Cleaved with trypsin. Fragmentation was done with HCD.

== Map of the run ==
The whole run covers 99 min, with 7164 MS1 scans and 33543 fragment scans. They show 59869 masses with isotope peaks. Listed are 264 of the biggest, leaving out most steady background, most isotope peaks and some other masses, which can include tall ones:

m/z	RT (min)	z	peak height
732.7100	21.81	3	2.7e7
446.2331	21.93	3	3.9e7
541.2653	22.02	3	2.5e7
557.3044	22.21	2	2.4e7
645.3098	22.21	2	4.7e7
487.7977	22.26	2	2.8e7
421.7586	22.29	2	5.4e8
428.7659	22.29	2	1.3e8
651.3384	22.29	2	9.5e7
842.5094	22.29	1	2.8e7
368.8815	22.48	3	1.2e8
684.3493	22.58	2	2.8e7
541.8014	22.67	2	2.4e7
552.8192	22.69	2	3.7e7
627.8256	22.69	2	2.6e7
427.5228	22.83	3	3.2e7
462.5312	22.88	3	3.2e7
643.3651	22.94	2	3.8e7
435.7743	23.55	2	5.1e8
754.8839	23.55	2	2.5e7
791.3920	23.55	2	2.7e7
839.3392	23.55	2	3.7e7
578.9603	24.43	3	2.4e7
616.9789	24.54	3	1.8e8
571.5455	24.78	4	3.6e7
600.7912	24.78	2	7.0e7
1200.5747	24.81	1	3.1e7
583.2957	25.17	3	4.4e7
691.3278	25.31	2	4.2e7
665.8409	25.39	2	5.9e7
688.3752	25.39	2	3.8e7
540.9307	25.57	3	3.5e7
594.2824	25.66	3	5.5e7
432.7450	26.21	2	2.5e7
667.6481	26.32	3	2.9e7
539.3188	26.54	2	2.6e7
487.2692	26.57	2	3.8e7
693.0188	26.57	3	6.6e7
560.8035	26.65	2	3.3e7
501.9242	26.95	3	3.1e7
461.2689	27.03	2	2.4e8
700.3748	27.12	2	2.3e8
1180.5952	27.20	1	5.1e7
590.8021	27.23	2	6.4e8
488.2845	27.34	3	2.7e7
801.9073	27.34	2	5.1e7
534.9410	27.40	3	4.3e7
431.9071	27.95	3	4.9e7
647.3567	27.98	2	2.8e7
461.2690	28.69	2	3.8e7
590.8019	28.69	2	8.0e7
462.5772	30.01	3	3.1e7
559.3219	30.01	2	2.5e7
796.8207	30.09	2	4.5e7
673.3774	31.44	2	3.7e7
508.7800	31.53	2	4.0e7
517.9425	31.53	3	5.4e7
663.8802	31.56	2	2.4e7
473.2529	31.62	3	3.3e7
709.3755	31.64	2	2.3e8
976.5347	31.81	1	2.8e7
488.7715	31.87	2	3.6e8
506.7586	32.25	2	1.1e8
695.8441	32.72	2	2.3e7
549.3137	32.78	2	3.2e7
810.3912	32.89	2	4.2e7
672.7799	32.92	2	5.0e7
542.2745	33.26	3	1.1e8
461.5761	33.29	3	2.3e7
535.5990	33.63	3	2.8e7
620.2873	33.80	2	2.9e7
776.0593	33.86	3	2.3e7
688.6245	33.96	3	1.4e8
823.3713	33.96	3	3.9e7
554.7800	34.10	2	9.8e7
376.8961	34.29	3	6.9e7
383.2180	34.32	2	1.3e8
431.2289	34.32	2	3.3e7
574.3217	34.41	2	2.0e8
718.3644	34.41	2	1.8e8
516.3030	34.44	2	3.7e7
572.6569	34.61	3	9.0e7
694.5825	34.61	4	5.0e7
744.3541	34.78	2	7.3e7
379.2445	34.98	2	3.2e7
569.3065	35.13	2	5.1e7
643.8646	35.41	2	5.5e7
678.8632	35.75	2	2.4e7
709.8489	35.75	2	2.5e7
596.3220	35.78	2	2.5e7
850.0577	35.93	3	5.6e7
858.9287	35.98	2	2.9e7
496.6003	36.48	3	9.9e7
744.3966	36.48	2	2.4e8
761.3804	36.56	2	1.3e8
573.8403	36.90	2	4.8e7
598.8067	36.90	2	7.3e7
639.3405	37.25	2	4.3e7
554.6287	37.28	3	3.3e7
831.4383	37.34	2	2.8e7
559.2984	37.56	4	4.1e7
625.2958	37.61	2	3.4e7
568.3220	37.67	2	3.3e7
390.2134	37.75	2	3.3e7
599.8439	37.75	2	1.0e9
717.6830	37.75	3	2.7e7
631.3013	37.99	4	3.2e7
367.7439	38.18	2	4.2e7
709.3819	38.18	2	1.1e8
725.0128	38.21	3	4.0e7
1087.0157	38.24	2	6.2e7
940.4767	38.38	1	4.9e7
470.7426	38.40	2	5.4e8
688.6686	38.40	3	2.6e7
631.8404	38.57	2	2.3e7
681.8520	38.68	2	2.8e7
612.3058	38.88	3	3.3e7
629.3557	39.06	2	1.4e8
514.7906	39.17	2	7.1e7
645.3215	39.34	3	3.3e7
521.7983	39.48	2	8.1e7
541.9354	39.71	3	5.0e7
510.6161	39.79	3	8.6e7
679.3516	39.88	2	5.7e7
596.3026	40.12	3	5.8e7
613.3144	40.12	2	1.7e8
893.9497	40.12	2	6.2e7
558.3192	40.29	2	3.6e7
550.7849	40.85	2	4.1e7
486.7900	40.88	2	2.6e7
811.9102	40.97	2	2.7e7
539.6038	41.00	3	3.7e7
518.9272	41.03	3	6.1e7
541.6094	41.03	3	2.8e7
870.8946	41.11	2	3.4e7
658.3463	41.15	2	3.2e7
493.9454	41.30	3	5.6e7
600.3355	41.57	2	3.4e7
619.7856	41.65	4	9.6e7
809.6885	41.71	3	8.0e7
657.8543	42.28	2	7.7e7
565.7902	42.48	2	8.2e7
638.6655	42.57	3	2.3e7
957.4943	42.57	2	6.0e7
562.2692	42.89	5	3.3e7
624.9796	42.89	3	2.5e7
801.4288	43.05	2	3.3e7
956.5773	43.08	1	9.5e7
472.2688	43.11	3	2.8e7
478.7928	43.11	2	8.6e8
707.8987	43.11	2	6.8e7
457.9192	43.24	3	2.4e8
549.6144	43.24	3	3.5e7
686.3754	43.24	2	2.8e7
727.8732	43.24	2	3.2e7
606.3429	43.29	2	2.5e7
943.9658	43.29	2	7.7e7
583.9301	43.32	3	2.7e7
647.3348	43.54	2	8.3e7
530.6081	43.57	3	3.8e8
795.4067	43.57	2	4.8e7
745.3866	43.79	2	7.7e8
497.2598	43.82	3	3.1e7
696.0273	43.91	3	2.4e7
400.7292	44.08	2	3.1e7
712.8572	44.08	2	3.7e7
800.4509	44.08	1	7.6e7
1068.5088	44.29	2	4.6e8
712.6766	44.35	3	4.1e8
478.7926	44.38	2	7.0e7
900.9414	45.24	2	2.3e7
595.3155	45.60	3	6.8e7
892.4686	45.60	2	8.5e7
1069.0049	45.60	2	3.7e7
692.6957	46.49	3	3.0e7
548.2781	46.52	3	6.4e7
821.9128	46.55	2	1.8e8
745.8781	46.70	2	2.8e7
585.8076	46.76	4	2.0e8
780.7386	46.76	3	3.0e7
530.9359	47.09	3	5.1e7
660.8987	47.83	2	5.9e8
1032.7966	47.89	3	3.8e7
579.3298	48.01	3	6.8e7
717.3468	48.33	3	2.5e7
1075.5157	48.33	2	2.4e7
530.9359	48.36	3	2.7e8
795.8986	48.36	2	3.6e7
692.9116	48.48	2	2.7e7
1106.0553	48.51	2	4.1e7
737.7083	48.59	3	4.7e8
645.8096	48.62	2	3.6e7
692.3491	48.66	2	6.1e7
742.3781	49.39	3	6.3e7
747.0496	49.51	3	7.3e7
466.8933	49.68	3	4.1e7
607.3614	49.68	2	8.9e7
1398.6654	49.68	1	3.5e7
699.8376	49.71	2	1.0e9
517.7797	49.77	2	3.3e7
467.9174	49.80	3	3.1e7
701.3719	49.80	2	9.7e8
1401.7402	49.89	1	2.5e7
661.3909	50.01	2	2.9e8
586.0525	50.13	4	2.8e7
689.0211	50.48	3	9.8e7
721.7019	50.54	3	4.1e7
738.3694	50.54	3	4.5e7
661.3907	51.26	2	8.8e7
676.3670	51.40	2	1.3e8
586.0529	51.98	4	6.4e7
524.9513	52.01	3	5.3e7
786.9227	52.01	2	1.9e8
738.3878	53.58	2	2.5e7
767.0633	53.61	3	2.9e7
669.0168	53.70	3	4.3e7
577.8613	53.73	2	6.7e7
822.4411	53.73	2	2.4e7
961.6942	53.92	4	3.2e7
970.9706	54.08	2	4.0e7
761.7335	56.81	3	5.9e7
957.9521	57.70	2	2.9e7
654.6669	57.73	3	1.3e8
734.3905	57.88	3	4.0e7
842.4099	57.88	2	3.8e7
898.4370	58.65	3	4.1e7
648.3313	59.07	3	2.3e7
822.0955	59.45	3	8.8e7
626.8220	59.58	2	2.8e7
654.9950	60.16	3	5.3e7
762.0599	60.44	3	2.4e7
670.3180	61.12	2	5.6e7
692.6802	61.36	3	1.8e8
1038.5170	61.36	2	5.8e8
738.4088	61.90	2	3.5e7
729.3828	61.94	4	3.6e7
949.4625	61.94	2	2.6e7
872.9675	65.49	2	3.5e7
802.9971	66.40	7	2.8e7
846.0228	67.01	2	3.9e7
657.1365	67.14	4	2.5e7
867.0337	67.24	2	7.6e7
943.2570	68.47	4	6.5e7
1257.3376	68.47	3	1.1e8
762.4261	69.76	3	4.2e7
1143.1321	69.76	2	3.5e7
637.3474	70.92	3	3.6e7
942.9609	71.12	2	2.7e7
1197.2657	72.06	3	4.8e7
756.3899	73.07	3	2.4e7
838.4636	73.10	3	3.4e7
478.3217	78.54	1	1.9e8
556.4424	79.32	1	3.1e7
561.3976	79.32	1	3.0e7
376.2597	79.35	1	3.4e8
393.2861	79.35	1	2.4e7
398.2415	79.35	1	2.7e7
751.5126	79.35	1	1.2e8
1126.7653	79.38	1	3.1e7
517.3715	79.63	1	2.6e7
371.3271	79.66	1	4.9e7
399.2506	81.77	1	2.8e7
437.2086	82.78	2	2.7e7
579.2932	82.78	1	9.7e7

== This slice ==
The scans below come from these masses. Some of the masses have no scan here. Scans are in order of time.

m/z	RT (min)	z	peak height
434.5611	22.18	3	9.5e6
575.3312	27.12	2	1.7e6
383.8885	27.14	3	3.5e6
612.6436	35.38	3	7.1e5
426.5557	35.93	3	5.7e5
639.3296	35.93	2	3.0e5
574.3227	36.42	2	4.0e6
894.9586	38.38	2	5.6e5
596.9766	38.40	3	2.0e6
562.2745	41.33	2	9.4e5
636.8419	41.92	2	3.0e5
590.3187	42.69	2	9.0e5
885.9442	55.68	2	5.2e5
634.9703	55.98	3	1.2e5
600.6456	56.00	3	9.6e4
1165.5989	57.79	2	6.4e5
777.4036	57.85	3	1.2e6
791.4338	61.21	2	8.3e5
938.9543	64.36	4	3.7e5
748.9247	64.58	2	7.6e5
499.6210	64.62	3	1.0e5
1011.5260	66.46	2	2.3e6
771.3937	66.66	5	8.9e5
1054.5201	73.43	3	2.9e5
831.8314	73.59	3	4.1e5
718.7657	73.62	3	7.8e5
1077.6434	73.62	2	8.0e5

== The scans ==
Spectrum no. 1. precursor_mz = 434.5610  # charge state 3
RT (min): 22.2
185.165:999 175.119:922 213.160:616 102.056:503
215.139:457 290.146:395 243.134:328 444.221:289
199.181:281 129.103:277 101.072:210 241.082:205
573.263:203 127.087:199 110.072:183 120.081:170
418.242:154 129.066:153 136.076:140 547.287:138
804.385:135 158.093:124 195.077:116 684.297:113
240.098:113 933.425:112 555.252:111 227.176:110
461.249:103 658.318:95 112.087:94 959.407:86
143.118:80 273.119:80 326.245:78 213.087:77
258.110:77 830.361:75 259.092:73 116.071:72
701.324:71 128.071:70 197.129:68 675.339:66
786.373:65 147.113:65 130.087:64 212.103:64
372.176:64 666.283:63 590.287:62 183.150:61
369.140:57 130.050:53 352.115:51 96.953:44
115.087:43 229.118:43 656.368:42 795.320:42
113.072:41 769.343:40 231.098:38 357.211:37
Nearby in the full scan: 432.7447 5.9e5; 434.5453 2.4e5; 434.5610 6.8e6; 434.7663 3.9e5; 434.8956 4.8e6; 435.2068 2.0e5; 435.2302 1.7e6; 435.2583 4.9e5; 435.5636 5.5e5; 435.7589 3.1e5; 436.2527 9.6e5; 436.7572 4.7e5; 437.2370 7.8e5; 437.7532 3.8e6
Ion assignments: no assignments
Peptide call: unassigned

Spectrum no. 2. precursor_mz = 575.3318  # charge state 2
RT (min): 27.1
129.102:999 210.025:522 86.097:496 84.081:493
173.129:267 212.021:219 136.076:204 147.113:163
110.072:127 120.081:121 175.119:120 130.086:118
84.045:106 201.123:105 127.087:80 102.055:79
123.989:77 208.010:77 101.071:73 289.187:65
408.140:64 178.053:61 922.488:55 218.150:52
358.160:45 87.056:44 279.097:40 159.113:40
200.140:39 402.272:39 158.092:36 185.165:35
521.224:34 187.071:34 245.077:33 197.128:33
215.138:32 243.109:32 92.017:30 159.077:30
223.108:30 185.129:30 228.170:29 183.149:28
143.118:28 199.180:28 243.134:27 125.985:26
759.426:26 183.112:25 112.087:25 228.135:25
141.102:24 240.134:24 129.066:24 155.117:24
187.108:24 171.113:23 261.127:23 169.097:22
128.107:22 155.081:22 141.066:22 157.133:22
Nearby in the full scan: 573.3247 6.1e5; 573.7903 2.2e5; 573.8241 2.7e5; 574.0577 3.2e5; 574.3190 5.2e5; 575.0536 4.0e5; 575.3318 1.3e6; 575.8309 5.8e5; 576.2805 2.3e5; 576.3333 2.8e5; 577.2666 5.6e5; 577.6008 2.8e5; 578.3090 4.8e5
Ion assignments:
- 147.113: y1 +K
- 218.150: y2 +A
- 289.187: y3 +A
- 402.272: y4 +L
- 759.426: y7 +DEL
- 922.488: y8 +Y
- 228.170: b2 +VK
- 129.102: y1-18
- 130.086: y1-17
- 200.140: y2-18
- 201.123: y2-17
- 358.160: int DEL
- 408.140: int YDE
- 521.224: int YDEL
- 84.045: imm. E-18
- 84.081: imm. K-17
- 86.097: imm. L/I
- 102.055: imm. E
- 136.076: imm. Y
Peptide call: VKYDELLAAK
Confidence: 99%

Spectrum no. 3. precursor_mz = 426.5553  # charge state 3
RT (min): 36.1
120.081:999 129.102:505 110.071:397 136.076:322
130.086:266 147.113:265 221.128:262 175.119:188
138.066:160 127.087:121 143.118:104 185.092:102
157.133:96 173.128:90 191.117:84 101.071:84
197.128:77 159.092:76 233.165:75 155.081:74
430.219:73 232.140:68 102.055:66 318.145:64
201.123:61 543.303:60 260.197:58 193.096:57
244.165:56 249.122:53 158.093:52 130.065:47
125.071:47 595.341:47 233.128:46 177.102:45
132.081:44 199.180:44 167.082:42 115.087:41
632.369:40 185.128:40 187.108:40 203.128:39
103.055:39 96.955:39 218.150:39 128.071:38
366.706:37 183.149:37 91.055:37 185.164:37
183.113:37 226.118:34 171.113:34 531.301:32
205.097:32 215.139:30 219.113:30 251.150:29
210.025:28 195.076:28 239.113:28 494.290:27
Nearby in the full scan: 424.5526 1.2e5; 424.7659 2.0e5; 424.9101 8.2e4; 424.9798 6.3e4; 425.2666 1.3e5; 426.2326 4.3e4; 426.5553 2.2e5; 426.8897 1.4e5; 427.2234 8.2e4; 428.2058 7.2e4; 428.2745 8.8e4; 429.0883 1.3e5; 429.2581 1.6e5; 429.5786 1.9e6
Ion assignments:
- 147.113: y1 +K
- 260.197: y2 +L
- 494.290: y4 +SF
- 595.341: y5 +T
- 366.706: y6^2 +H
- 129.102: y1-18
- 130.086: y1-17
- 195.076: b2-18
- 185.092: a2
- 127.087: int PG-28
- 155.081: int PG
- 239.113: int HT
- 251.150: int IH
- 318.145: int PGY
- 110.071: imm. H
- 120.081: imm. F
- 136.076: imm. Y
Peptide call: DPGYIHTSFLK
Confidence: 98%

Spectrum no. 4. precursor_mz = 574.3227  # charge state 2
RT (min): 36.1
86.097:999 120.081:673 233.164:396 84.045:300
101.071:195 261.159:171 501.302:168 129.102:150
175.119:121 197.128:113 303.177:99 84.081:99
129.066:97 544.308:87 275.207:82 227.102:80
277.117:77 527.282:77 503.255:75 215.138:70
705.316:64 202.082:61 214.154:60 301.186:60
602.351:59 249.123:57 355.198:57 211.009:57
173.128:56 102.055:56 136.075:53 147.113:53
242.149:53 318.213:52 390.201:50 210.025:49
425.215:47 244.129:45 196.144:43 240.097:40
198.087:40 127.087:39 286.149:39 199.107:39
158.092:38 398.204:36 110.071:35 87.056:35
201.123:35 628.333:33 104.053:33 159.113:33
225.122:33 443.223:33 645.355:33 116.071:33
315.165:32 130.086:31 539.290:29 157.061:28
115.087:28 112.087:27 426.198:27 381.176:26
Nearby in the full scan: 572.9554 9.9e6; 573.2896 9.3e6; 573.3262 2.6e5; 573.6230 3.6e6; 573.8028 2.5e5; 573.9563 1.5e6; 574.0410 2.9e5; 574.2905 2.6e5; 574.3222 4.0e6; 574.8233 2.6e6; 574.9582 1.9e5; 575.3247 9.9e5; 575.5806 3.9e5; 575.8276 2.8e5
Ion assignments:
- 147.113: y1 +K
- 318.213: y2 +K[Carbamyl]
- 544.308: y4 +PE
- 645.355: y5 +T
- 261.159: b2 +LF
- 390.201: b3 +E
- 129.102: y1-18
- 130.086: y1-17
- 301.186: y2-17
- 527.282: y4-17
- 628.333: y5-17
- 233.164: a2
- 197.128: int IT-18
- 199.107: int TP
- 215.138: int IT
- 227.102: int PE
- 249.123: int FE-28
- 277.117: int FE
- 398.204: int PEK[Carbamyl]
- 84.045: imm. E-18
- 84.081: imm. K-17
- 86.097: imm. L/I
- 102.055: imm. E
- 120.081: imm. F
Peptide call: LFEITPEK[Carbamyl]K
Confidence: 75%

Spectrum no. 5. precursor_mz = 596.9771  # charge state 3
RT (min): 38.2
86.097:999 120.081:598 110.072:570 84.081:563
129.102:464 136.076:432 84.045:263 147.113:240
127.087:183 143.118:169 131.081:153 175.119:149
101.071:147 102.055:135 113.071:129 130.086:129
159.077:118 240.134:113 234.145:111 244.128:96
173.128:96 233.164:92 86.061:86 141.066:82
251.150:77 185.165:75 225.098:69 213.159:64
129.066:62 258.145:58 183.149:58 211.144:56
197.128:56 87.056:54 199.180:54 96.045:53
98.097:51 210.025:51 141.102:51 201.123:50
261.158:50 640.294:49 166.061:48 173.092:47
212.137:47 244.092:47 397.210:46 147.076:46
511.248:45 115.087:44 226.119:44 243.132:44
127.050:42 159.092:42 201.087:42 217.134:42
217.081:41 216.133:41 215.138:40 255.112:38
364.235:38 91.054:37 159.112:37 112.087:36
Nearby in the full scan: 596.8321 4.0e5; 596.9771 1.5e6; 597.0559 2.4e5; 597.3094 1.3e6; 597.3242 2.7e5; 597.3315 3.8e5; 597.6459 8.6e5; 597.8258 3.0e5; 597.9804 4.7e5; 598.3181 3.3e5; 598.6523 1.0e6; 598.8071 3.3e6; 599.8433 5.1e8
Ion assignments:
- 147.113: y1 +K
- 234.145: y2 +S
- 397.210: y3 +Y
- 511.248: y4 +N
- 640.294: y5 +E
- 159.077: b2 +GT
- 258.145: b3 +V
- 129.102: y1-18
- 130.086: y1-17
- 216.133: y2-18
- 141.066: b2-18
- 240.134: b3-18
- 131.081: a2
- 364.235: int LIH
- 84.045: imm. E-18
- 84.081: imm. K-17
- 86.097: imm. L/I
- 87.056: imm. N
- 101.071: imm. Q
- 102.055: imm. E
- 110.072: imm. H
- 136.076: imm. Y
Peptide call: GTVLIHSAEQLENYSK
Confidence: 90%

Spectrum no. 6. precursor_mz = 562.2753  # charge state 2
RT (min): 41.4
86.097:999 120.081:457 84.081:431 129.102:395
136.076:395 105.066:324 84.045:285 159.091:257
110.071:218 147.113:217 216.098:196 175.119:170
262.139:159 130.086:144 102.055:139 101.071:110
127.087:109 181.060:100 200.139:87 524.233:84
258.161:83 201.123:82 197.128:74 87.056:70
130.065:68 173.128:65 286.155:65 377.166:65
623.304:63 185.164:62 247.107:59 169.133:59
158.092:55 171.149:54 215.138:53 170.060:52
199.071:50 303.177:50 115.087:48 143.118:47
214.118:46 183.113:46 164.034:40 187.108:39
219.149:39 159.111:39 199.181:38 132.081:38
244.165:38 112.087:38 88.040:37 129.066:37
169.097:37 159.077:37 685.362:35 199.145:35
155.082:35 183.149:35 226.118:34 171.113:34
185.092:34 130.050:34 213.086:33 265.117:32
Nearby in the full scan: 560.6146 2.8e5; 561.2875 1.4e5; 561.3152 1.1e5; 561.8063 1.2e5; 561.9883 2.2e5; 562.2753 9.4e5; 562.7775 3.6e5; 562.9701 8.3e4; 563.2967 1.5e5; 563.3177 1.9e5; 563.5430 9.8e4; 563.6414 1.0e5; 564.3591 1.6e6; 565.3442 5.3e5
Ion assignments:
- 147.113: y1 +K
- 262.139: y2 +D
- 377.166: y3 +D
- 524.233: y4 +F
- 623.304: y5 +V
- 216.098: b2 +SQ
- 129.102: y1-18
- 130.086: y1-17
- 199.071: b2-17
- 84.045: imm. Q-17
- 84.081: imm. K-17
- 88.040: imm. D
- 101.071: imm. Q
- 120.081: imm. F
- 159.091: imm. W
Peptide call: SQWVVFDDK
Confidence: 99%

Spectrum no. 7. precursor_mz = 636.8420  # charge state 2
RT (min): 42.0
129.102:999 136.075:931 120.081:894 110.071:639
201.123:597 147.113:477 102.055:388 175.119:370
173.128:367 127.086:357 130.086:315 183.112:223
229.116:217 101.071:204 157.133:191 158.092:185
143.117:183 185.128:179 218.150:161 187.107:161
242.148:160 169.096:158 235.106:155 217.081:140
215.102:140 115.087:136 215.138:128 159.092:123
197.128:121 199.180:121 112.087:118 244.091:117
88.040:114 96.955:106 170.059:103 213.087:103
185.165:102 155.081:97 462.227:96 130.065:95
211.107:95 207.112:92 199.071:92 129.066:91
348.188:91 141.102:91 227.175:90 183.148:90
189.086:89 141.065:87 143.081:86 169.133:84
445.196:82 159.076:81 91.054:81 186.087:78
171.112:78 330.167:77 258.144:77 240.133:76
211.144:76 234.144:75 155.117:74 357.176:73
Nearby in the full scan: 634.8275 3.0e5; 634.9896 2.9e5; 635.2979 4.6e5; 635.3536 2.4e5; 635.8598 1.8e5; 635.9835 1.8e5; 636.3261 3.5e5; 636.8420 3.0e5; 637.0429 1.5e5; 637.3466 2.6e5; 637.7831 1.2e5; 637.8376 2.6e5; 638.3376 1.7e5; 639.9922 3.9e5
Ion assignments:
- 147.113: y1 +K
- 234.144: y2 +S
- 348.188: y3 +N
- 462.227: y4 +N
- 229.116: b2 +EV
- 129.102: y1-18
- 130.086: y1-17
- 445.196: y4-17
- 211.107: b2-18
- 102.055: a1
- 201.123: a2
- 88.040: imm. D
- 101.071: imm. Q
Peptide call: EVLQDIINNSK
Confidence: 45%

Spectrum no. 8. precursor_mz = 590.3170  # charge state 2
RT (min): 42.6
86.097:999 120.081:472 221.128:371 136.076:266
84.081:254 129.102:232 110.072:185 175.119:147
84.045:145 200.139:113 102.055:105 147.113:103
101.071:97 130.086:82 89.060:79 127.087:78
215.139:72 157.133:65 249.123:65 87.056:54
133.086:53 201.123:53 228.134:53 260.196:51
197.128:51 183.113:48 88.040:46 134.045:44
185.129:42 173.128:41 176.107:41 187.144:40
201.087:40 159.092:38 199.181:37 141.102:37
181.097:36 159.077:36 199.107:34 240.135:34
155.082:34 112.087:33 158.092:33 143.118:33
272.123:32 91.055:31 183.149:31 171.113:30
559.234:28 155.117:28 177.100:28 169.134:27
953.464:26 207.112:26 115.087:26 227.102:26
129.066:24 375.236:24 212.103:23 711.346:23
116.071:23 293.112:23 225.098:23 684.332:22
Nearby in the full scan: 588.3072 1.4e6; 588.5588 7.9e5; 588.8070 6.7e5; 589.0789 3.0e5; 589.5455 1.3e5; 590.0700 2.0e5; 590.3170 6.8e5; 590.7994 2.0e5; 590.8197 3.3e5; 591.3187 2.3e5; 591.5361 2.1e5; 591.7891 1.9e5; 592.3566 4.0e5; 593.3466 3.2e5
Ion assignments:
- 147.113: y1 +K
- 260.196: y2 +L
- 249.123: b2 +TF
- 129.102: y1-18
- 130.086: y1-17
- 221.128: a2
- 272.123: int AEA
- 84.045: imm. E-18
- 84.081: imm. K-17
- 86.097: imm. L/I
- 102.055: imm. E
- 120.081: imm. F
Peptide call: TFTGEAEAILK
Confidence: 70%
Could also be: TFTGEAEALLK (20%)
Leucine and isoleucine cannot be told apart here.

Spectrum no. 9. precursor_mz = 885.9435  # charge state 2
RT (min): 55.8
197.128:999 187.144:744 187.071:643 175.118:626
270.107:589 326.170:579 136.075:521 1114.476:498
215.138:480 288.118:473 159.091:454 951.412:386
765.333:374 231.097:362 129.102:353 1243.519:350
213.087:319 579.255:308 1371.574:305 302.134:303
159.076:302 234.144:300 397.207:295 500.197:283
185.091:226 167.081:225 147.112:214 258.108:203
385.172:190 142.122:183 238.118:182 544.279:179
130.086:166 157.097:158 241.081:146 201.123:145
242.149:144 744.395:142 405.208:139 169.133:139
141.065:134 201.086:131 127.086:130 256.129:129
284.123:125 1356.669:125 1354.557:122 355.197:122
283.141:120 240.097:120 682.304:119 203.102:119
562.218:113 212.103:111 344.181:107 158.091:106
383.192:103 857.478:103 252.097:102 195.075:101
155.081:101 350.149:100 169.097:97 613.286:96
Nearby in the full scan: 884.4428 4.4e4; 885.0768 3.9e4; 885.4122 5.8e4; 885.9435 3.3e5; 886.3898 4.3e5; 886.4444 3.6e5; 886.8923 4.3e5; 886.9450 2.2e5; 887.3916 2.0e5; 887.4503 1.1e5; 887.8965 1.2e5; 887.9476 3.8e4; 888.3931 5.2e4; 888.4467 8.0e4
Ion assignments:
- 147.112: y1 +K
- 234.144: y2 +S
- 397.207: y3 +Y
- 544.279: y4 +F
- 744.395: y6 +SL
- 857.478: y7 +L
- 1356.669: y12
- 215.138: b2 +IT
- 344.181: b3 +E
- 129.102: y1-18
- 130.086: y1-17
- 197.128: b2-18
- 326.170: b3-18
- 187.144: a2
- 238.118: int APS-18
- 256.129: int APS
- 270.107: int SAE-18
- 284.123: int TEA-18
- 288.118: int SAE
- 302.134: int TEA
- 385.172: int EAPS
- 500.197: int PSAED
- 136.075: imm. Y
Peptide call: ITEAPSAEDLSLFYSK
Confidence: 99%

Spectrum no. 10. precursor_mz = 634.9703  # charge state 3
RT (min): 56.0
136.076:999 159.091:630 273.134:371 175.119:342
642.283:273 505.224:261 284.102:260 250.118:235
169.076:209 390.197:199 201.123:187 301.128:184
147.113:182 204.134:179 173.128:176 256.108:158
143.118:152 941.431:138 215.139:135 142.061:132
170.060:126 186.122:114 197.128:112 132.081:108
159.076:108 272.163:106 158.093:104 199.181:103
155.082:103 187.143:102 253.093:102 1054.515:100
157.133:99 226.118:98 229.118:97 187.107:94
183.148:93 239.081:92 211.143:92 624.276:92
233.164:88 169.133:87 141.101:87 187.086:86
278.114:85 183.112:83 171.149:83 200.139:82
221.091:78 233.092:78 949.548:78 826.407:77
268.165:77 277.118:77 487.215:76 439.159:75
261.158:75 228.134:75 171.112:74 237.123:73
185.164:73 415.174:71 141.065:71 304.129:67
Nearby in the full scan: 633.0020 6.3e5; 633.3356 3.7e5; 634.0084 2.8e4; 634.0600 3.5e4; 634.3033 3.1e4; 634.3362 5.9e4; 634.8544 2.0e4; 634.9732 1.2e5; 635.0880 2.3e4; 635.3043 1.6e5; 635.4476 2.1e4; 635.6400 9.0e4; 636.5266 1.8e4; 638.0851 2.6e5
Ion assignments:
- 147.113: y1 +K
- 204.134: y2 +G
- 390.197: y4 +GE
- 505.224: y5 +N[Deamidated]
- 642.283: y6 +H
- 826.407: y8 +AI
- 941.431: y9 +D
- 1054.515: y10 +I
- 301.128: b2 +NW
- 415.174: b3 +N
- 186.122: y2-18
- 187.107: y2-17
- 187.086: y4-17^2
- 487.215: y5-18
- 624.276: y6-18
- 284.102: b2-17
- 273.134: a2
- 141.065: int TG-18
- 143.118: int GL-28
- 159.076: int TG
- 171.112: int GL
- 201.123: int ID-28
- 229.118: int ID
- 250.118: int NY-28
- 253.093: int HN[Deamidated]
- 278.114: int NY
- 439.159: int HN[Deamidated]GE
- 136.076: imm. Y
- 159.091: imm. W
Peptide call: NWNYTGLIDAIHN[Deamidated]GEGK
Confidence: 98%

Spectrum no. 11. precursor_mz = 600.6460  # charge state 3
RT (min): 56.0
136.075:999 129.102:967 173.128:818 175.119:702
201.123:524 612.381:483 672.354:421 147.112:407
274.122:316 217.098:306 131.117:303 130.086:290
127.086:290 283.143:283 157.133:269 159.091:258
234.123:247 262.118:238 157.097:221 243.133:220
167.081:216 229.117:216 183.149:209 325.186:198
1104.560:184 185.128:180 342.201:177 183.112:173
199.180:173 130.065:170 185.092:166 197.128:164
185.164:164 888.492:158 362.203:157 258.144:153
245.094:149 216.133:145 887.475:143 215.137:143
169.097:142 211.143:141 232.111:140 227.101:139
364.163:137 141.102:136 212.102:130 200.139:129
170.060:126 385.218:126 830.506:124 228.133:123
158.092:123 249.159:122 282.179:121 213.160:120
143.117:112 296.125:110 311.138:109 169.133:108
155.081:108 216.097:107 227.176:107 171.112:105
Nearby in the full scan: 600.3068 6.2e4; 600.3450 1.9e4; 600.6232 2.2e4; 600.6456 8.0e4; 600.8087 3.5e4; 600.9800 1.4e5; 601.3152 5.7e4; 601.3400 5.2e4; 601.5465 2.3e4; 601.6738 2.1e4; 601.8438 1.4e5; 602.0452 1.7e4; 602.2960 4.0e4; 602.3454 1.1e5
Ion assignments:
- 147.112: y1 +K
- 672.354: y6
- 887.475: y8 +SK
- 262.118: b2 +FN
- 129.102: y1-18
- 130.086: y1-17
- 245.094: b2-17
- 234.123: a2
- 136.075: imm. Y
Peptide call: FNFYLDISKPEEGLK
Confidence: 90%

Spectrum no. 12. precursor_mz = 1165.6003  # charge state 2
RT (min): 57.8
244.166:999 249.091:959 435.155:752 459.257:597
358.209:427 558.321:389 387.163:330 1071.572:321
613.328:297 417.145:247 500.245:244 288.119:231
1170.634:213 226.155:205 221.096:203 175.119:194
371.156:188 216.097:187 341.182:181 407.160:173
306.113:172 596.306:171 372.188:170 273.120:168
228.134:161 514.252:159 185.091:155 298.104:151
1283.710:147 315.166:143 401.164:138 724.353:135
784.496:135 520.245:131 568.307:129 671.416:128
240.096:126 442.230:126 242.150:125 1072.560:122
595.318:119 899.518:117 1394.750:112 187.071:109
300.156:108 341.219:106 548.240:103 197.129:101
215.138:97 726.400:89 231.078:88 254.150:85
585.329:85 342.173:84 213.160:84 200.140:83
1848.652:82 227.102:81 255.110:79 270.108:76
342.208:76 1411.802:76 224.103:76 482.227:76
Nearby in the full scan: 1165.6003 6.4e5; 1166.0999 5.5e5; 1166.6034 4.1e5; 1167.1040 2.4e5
Ion assignments:
- 244.166: y2 +PK
- 358.209: y3 +N
- 459.257: y4 +T
- 558.321: y5 +V
- 671.416: y6 +L
- 784.496: y7 +L
- 899.518: y8 +D
- 1071.572: y10 +GD
- 1170.634: y11 +V
- 1283.710: y12 +I
- 1411.802: y13 +Q
- 249.091: b2 +M[Oxidation]T
- 306.113: b3 +G
- 435.155: b4 +E
- 548.240: b5 +I
- 226.155: y2-18
- 341.182: y3-17
- 442.230: y4-17
- 1394.750: y13-17
- 185.091: b2-64
- 231.078: b2-18
- 371.156: b4-64
- 417.145: b4-18
- 221.096: a2
- 407.160: a4
- 520.245: a5
- 187.071: int GE
- 200.140: int VQ-28
- 213.160: int IV
- 216.097: int TN
- 228.134: int VQ
- 242.150: int QI
- 255.110: int GTN-18
- 270.108: int TGE-18
- 273.120: int GTN
- 288.119: int TGE
- 300.156: int GEI
- 315.166: int TNV
- 341.219: int VQI
- 372.188: int GTNV
- 401.164: int GDDL
Peptide call: M[Oxidation]TGEIGTNVQIVGDDLLVTNPK
Confidence: 99%

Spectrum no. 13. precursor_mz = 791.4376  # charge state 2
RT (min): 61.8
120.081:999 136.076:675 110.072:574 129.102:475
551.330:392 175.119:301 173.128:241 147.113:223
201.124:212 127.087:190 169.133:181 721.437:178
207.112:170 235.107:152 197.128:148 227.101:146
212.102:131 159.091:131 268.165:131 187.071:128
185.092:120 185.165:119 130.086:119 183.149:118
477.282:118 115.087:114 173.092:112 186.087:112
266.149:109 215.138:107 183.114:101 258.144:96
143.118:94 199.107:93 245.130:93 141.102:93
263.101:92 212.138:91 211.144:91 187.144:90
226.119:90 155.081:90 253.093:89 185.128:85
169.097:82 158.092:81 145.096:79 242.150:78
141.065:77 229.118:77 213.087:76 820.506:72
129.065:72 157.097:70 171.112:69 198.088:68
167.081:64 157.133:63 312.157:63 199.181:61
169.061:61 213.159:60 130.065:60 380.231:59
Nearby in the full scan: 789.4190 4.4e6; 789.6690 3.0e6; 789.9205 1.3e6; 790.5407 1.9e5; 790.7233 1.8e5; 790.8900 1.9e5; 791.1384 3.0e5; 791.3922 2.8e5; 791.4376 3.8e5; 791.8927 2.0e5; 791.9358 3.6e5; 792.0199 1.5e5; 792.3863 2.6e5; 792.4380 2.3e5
Ion assignments: no assignments
Peptide call: unassigned

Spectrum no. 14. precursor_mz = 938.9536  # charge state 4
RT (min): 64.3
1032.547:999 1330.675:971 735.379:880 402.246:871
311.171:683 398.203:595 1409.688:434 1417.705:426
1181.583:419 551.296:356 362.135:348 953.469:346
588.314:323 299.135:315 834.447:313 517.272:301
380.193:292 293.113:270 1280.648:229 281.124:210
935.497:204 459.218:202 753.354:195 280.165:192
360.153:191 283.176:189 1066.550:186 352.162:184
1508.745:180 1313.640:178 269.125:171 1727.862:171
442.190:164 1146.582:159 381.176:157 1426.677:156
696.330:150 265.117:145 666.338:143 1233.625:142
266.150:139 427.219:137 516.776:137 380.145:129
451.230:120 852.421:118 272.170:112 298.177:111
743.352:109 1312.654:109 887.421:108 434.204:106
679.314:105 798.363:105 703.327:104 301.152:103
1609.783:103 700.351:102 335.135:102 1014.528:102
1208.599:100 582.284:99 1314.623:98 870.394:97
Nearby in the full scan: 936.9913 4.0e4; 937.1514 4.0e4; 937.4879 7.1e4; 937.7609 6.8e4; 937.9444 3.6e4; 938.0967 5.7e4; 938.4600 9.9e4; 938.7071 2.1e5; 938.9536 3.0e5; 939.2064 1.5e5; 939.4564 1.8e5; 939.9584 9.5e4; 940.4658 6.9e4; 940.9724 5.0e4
Ion assignments: no assignments
Peptide call: not identified

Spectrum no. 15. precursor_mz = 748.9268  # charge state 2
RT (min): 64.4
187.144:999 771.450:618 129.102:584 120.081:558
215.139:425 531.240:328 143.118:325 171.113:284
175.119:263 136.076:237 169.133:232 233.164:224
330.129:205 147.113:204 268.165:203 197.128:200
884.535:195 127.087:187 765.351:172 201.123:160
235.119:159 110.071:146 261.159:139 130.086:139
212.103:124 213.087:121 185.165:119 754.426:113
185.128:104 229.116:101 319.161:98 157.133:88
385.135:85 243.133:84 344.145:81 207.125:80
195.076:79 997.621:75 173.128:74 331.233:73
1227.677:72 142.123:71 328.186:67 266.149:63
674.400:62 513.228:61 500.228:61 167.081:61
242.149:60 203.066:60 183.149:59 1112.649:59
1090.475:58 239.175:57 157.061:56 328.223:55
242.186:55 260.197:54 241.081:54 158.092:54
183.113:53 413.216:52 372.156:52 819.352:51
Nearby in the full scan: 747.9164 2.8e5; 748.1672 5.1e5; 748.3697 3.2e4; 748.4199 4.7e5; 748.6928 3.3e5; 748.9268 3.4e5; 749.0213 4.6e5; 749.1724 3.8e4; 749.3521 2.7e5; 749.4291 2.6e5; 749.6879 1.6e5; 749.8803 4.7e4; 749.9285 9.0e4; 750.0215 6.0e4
Ion assignments:
- 175.119: y1 +R
- 674.400: y6
- 771.450: y7 +P
- 884.535: y8 +L
- 997.621: y9 +I
- 1112.649: y10 +D
- 1227.677: y11 +D
- 171.113: b2 +AV
- 500.228: b5 +VDD
- 158.092: y1-17
- 754.426: y7-17
- 143.118: a2
- 242.186: a3
- 266.149: int PPA
- 330.129: int VDD
- 344.145: int DDI
- 413.216: int PPAF
- 120.081: imm. F
Peptide call: AVVDDILPPAFLAR
Confidence: 99%

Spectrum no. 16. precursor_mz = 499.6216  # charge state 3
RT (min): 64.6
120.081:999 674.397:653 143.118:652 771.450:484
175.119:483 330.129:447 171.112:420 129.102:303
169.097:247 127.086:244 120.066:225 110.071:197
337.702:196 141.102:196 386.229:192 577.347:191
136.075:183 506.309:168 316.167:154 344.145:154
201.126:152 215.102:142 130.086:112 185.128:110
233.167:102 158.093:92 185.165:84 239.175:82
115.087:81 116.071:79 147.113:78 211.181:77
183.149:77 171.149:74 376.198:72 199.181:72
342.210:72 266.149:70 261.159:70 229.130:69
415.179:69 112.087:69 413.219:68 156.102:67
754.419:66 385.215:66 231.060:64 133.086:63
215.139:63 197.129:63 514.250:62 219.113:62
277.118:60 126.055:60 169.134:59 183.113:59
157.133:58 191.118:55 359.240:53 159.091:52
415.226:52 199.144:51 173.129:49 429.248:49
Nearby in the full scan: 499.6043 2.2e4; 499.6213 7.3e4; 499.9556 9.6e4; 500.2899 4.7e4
Same neutral mass as scan 15, at another charge and at about the same time. Shared peaks include that scan's b2, y1, y6 and y7.
Ion assignments:
- 175.119: y1 +R
- 359.240: y3 +LA
- 506.309: y4 +F
- 577.347: y5 +A
- 674.397: y6 +P
- 337.702: y6^2
- 771.450: y7 +P
- 386.229: y7^2
- 171.112: b2 +AV
- 158.093: y1-17
- 229.130: y2-17
- 342.210: y3-17
- 754.419: y7-17
- 143.118: a2
- 141.102: int PA-28
- 157.133: int LA-28
- 169.097: int PA
- 171.149: int VV-28
- 185.128: int LA
- 191.118: int AF-28
- 199.144: int VV
- 215.102: int VD
- 219.113: int AF
- 231.060: int DD
- 233.167: int FL-28
- 261.159: int FL
- 266.149: int PPA
- 316.167: int PAF
- 330.129: int VDD
- 344.145: int DDI
- 413.219: int PPAF
- 429.248: int PAFL
- 112.087: imm. R-17
- 120.081: imm. F
Peptide call: AVVDDILPPAFLAR
Confidence: 99%

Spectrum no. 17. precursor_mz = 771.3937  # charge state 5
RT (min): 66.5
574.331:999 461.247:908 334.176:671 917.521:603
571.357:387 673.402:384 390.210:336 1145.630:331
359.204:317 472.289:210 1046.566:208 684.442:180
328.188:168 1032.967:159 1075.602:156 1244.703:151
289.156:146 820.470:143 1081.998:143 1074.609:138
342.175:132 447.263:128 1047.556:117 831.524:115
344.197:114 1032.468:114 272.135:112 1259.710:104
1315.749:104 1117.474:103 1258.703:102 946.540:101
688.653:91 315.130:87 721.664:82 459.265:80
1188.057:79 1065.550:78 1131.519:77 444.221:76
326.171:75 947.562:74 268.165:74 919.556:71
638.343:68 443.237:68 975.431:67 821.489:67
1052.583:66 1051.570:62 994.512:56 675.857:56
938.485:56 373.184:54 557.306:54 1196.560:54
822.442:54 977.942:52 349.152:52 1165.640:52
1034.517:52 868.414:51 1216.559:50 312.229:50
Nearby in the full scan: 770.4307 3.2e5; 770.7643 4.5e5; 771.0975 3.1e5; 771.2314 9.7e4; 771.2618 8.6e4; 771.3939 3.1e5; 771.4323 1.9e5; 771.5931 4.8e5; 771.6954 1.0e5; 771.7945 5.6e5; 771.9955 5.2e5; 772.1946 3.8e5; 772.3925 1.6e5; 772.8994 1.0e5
Ion assignments:
- 390.210: y3 +TNR
- 461.247: y4 +A
- 574.331: y5 +I
- 673.402: y6 +V
- 820.470: y7 +F
- 917.521: y8 +P
- 459.265: y8^2
- 1046.566: y9 +E
- 1145.630: y10 +V
- 1244.703: y11 +V
- 1315.749: y12 +A
- 334.176: b3 +AYV
- 447.263: b4 +I
- 272.135: y2-17
- 373.184: y3-17
- 443.237: y4-18
- 444.221: y4-17
- 557.306: y5-17
- 312.229: int VIV
- 326.171: int VEP
- 328.188: int VVE
- 344.197: int PFV
Peptide call: AYVIVNDSC[Carbamidomethyl]YHQLVSHWLNTHAVVEPFVIATNR
Confidence: 90%

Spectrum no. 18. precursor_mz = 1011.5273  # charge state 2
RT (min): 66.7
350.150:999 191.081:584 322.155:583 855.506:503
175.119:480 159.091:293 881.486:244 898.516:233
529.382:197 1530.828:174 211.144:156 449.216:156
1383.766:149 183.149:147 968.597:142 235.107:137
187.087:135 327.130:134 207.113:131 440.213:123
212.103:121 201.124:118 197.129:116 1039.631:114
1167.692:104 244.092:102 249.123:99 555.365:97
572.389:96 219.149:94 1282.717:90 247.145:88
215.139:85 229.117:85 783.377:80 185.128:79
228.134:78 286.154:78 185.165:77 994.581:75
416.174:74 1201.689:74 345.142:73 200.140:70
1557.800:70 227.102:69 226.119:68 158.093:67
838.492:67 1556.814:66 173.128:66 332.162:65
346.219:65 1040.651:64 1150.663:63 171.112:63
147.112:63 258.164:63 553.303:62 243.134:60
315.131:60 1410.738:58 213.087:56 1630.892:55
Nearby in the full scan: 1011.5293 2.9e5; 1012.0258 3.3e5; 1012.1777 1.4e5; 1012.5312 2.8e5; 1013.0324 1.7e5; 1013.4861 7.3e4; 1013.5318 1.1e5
Ion assignments: no assignments
Peptide call: unassigned

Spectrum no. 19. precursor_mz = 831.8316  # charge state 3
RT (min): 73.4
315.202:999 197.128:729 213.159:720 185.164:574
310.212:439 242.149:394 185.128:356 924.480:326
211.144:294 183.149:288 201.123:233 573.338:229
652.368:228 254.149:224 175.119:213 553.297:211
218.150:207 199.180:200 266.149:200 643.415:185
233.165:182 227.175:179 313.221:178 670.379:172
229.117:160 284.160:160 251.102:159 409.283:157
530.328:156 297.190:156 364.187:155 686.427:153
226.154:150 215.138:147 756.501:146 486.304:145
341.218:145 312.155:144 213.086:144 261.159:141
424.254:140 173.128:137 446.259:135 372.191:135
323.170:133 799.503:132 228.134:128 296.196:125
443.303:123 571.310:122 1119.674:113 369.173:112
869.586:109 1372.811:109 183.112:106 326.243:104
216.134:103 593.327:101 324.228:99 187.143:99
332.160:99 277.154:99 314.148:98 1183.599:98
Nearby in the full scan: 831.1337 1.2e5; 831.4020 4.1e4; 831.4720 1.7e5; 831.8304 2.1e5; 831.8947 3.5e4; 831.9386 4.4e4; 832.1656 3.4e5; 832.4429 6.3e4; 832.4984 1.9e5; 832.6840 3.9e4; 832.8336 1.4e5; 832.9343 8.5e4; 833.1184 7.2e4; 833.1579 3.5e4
Ion assignments: no assignments
Peptide call: no confident match

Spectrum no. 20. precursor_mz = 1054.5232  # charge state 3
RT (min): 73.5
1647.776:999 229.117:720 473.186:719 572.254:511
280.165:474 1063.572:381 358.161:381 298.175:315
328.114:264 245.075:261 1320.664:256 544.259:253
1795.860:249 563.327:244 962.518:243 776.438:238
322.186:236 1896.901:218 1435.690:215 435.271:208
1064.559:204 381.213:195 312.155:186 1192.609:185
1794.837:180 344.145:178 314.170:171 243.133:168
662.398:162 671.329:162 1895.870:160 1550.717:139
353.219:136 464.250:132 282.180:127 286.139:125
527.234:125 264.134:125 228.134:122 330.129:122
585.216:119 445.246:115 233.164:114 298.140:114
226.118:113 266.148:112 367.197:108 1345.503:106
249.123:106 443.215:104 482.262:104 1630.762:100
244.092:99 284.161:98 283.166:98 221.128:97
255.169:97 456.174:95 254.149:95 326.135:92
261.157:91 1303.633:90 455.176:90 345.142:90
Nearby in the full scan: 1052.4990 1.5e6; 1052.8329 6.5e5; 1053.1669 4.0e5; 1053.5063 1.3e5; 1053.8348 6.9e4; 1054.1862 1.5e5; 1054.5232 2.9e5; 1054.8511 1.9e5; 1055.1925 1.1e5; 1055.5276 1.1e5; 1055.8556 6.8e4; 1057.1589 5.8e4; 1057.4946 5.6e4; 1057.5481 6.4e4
Ion assignments:
- 322.186: y2 +FR
- 435.271: y3 +L
- 563.327: y4 +Q
- 662.398: y5 +V
- 776.438: y6 +N
- 962.518: y7 +W
- 1063.572: y8 +T
- 1192.609: y9 +E
- 1320.664: y10 +Q
- 1435.690: y11 +D
- 1550.717: y12 +D
- 1647.776: y13 +P
- 1794.837: y14 +F
- 1895.870: y15 +T
- 229.117: b2 +DL
- 358.161: b3 +E
- 473.186: b4 +D
- 572.254: b5 +V
- 671.329: b6 +V
- 1303.633: y10-17
- 455.176: b4-18
- 544.259: a5
- 221.128: int TF-28
- 228.134: int VQ
- 233.164: int LF-28
- 243.133: int LE
- 244.092: int DQ
- 245.075: int ED
- 249.123: int TF
- 261.157: int LF
- 266.148: int SPV-18
- 280.165: int PVT-18
- 284.161: int SPV
- 286.139: int TPS
- 298.175: int PVT
- 314.170: int DVV
- 326.135: int EDV-18
- 328.114: int PDD
- 344.145: int EDV
- 381.213: int PSPV
- 443.215: int EDVV
- 445.246: int PVTF
- 456.174: int PDDQ
- 482.262: int PSPVT
- 585.216: int PDDQE
Peptide call: DLEDVVITPSPVTFPDDQETWNVQLFR picked at isotope +1
Confidence: 99%

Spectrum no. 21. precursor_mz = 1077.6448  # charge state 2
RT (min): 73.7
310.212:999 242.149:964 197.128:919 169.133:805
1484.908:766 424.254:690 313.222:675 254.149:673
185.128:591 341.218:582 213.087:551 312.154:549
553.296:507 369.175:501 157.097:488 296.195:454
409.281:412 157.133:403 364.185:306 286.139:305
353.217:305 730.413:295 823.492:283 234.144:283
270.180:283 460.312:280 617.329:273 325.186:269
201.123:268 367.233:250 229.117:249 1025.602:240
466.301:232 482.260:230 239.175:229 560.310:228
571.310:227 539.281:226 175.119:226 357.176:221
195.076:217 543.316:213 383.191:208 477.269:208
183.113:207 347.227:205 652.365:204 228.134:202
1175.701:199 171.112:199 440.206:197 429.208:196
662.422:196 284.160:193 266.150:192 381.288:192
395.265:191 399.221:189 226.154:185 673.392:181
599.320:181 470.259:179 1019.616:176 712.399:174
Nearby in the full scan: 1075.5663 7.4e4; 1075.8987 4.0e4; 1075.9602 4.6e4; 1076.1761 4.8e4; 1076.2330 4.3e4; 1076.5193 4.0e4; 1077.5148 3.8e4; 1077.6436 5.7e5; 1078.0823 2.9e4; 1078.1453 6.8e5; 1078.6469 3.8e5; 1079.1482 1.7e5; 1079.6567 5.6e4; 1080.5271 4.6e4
Ion assignments:
- 234.144: y2 +SK
- 347.227: y3 +L
- 460.312: y4 +L
- 823.492: y7 +SYL
- 1019.616: y9 +PV
- 1175.701: y11 +VG
- 1484.908: y14 +PVL
- 185.128: b2 +AL
- 242.149: b3 +G
- 341.218: b4 +V
- 470.259: b5 +E
- 571.310: b6 +T
- 553.296: b6-18
- 652.365: b7-18
- 157.133: a2
- 313.222: a4
- 543.316: a6
- 254.149: int VGP
- 266.150: int PVS-18
- 270.180: int LGV
- 284.160: int PVS
- 286.139: int GVE
- 296.195: int VPV
- 310.212: int PVL
- 353.217: int VGPV
- 364.185: int SYL
- 367.233: int LVGP
- 399.221: int LGVE
- 409.281: int VPVL
- 466.301: int PVLVG
- 477.269: int SYLL
- 560.310: int PVSYL
- 673.392: int PVSYLL
Peptide call: ALGVETVPVLVGPVSYLLLSK
Confidence: 99%

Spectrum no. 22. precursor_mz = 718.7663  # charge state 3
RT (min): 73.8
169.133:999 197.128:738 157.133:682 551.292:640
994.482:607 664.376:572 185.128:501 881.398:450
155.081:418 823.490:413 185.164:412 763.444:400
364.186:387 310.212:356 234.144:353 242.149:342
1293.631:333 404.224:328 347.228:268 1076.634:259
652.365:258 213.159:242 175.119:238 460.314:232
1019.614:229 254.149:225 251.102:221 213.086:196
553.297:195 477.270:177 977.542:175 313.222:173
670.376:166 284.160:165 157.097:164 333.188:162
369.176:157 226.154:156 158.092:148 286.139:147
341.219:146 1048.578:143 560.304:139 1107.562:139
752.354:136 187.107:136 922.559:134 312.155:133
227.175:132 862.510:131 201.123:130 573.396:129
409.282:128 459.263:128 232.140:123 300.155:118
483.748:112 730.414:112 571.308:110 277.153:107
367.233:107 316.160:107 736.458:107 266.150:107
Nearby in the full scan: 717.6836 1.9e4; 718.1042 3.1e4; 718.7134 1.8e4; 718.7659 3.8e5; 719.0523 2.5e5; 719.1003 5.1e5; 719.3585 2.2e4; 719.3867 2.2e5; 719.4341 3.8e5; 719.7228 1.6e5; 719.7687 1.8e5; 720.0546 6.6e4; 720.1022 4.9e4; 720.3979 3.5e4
Same neutral mass as scan 21, in a different charge state and at about the same time. The peaks in common include scan 21's b3, b4, b6, y2, y3, y4, y7 and y9.
Ion assignments:
- 234.144: y2 +SK
- 347.228: y3 +L
- 460.314: y4 +L
- 573.396: y5 +L
- 736.458: y6 +Y
- 823.490: y7 +S
- 922.559: y8 +V
- 1019.614: y9 +P
- 1076.634: y10 +G
- 185.128: b2 +AL
- 242.149: b3 +G
- 341.219: b4 +V
- 571.308: b6 +ET
- 670.376: b7 +V
- 553.297: b6-18
- 652.365: b7-18
- 157.133: a2
- 313.222: a4
- 254.149: int VGP
- 266.150: int PVS-18
- 284.160: int PVS
- 286.139: int GVE
- 310.212: int PVL
- 364.186: int SYL
- 367.233: int LVGP
- 409.282: int VPVL
- 477.270: int SYLL
- 560.304: int PVSYL
Peptide call: ALGVETVPVLVGPVSYLLLSK
Confidence: 99%
Likely co-fragmented peptide: VITDHGEELIADVVLFATGR, 3+, precursor 719.05. Ions: y1 175.119, b2 213.159, y2 232.140, y3 333.188, y4 404.224, y5 551.292, y6 664.376, b7 752.354, y7 763.444, y8 862.510, b8 881.398, y9 977.542, b9 994.482, y10 1048.578, b10 1107.562, b12 1293.631

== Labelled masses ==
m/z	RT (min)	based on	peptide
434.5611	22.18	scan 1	unassigned
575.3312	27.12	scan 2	VKYDELLAAK
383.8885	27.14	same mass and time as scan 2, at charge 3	VKYDELLAAK
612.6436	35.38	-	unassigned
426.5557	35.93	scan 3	DPGYIHTSFLK
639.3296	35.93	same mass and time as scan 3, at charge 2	DPGYIHTSFLK
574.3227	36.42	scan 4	LFEITPEK[Carbamyl]K (uncertain)
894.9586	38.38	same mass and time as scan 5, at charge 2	GTVLIHSAEQLENYSK
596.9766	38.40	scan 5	GTVLIHSAEQLENYSK
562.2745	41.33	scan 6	SQWVVFDDK
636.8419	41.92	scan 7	EVLQDIINNSK (only a guess)
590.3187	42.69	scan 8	TFTGEAEAILK (I or L uncertain)
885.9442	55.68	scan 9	ITEAPSAEDLSLFYSK
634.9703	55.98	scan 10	NWNYTGLIDAIHN[Deamidated]GEGK
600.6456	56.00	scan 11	FNFYLDISKPEEGLK
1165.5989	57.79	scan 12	M[Oxidation]TGEIGTNVQIVGDDLLVTNPK
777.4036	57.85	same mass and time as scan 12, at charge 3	M[Oxidation]TGEIGTNVQIVGDDLLVTNPK
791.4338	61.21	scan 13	unassigned
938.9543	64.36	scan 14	unassigned
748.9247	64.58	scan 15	AVVDDILPPAFLAR
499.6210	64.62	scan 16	AVVDDILPPAFLAR
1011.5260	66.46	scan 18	unassigned
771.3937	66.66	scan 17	AYVIVNDSC[Carbamidomethyl]YHQLVSHWLNTHAVVEPFVIATNR
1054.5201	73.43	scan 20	DLEDVVITPSPVTFPDDQETWNVQLFR picked at isotope +1
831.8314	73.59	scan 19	unassigned
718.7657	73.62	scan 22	ALGVETVPVLVGPVSYLLLSK
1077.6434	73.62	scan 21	ALGVETVPVLVGPVSYLLLSK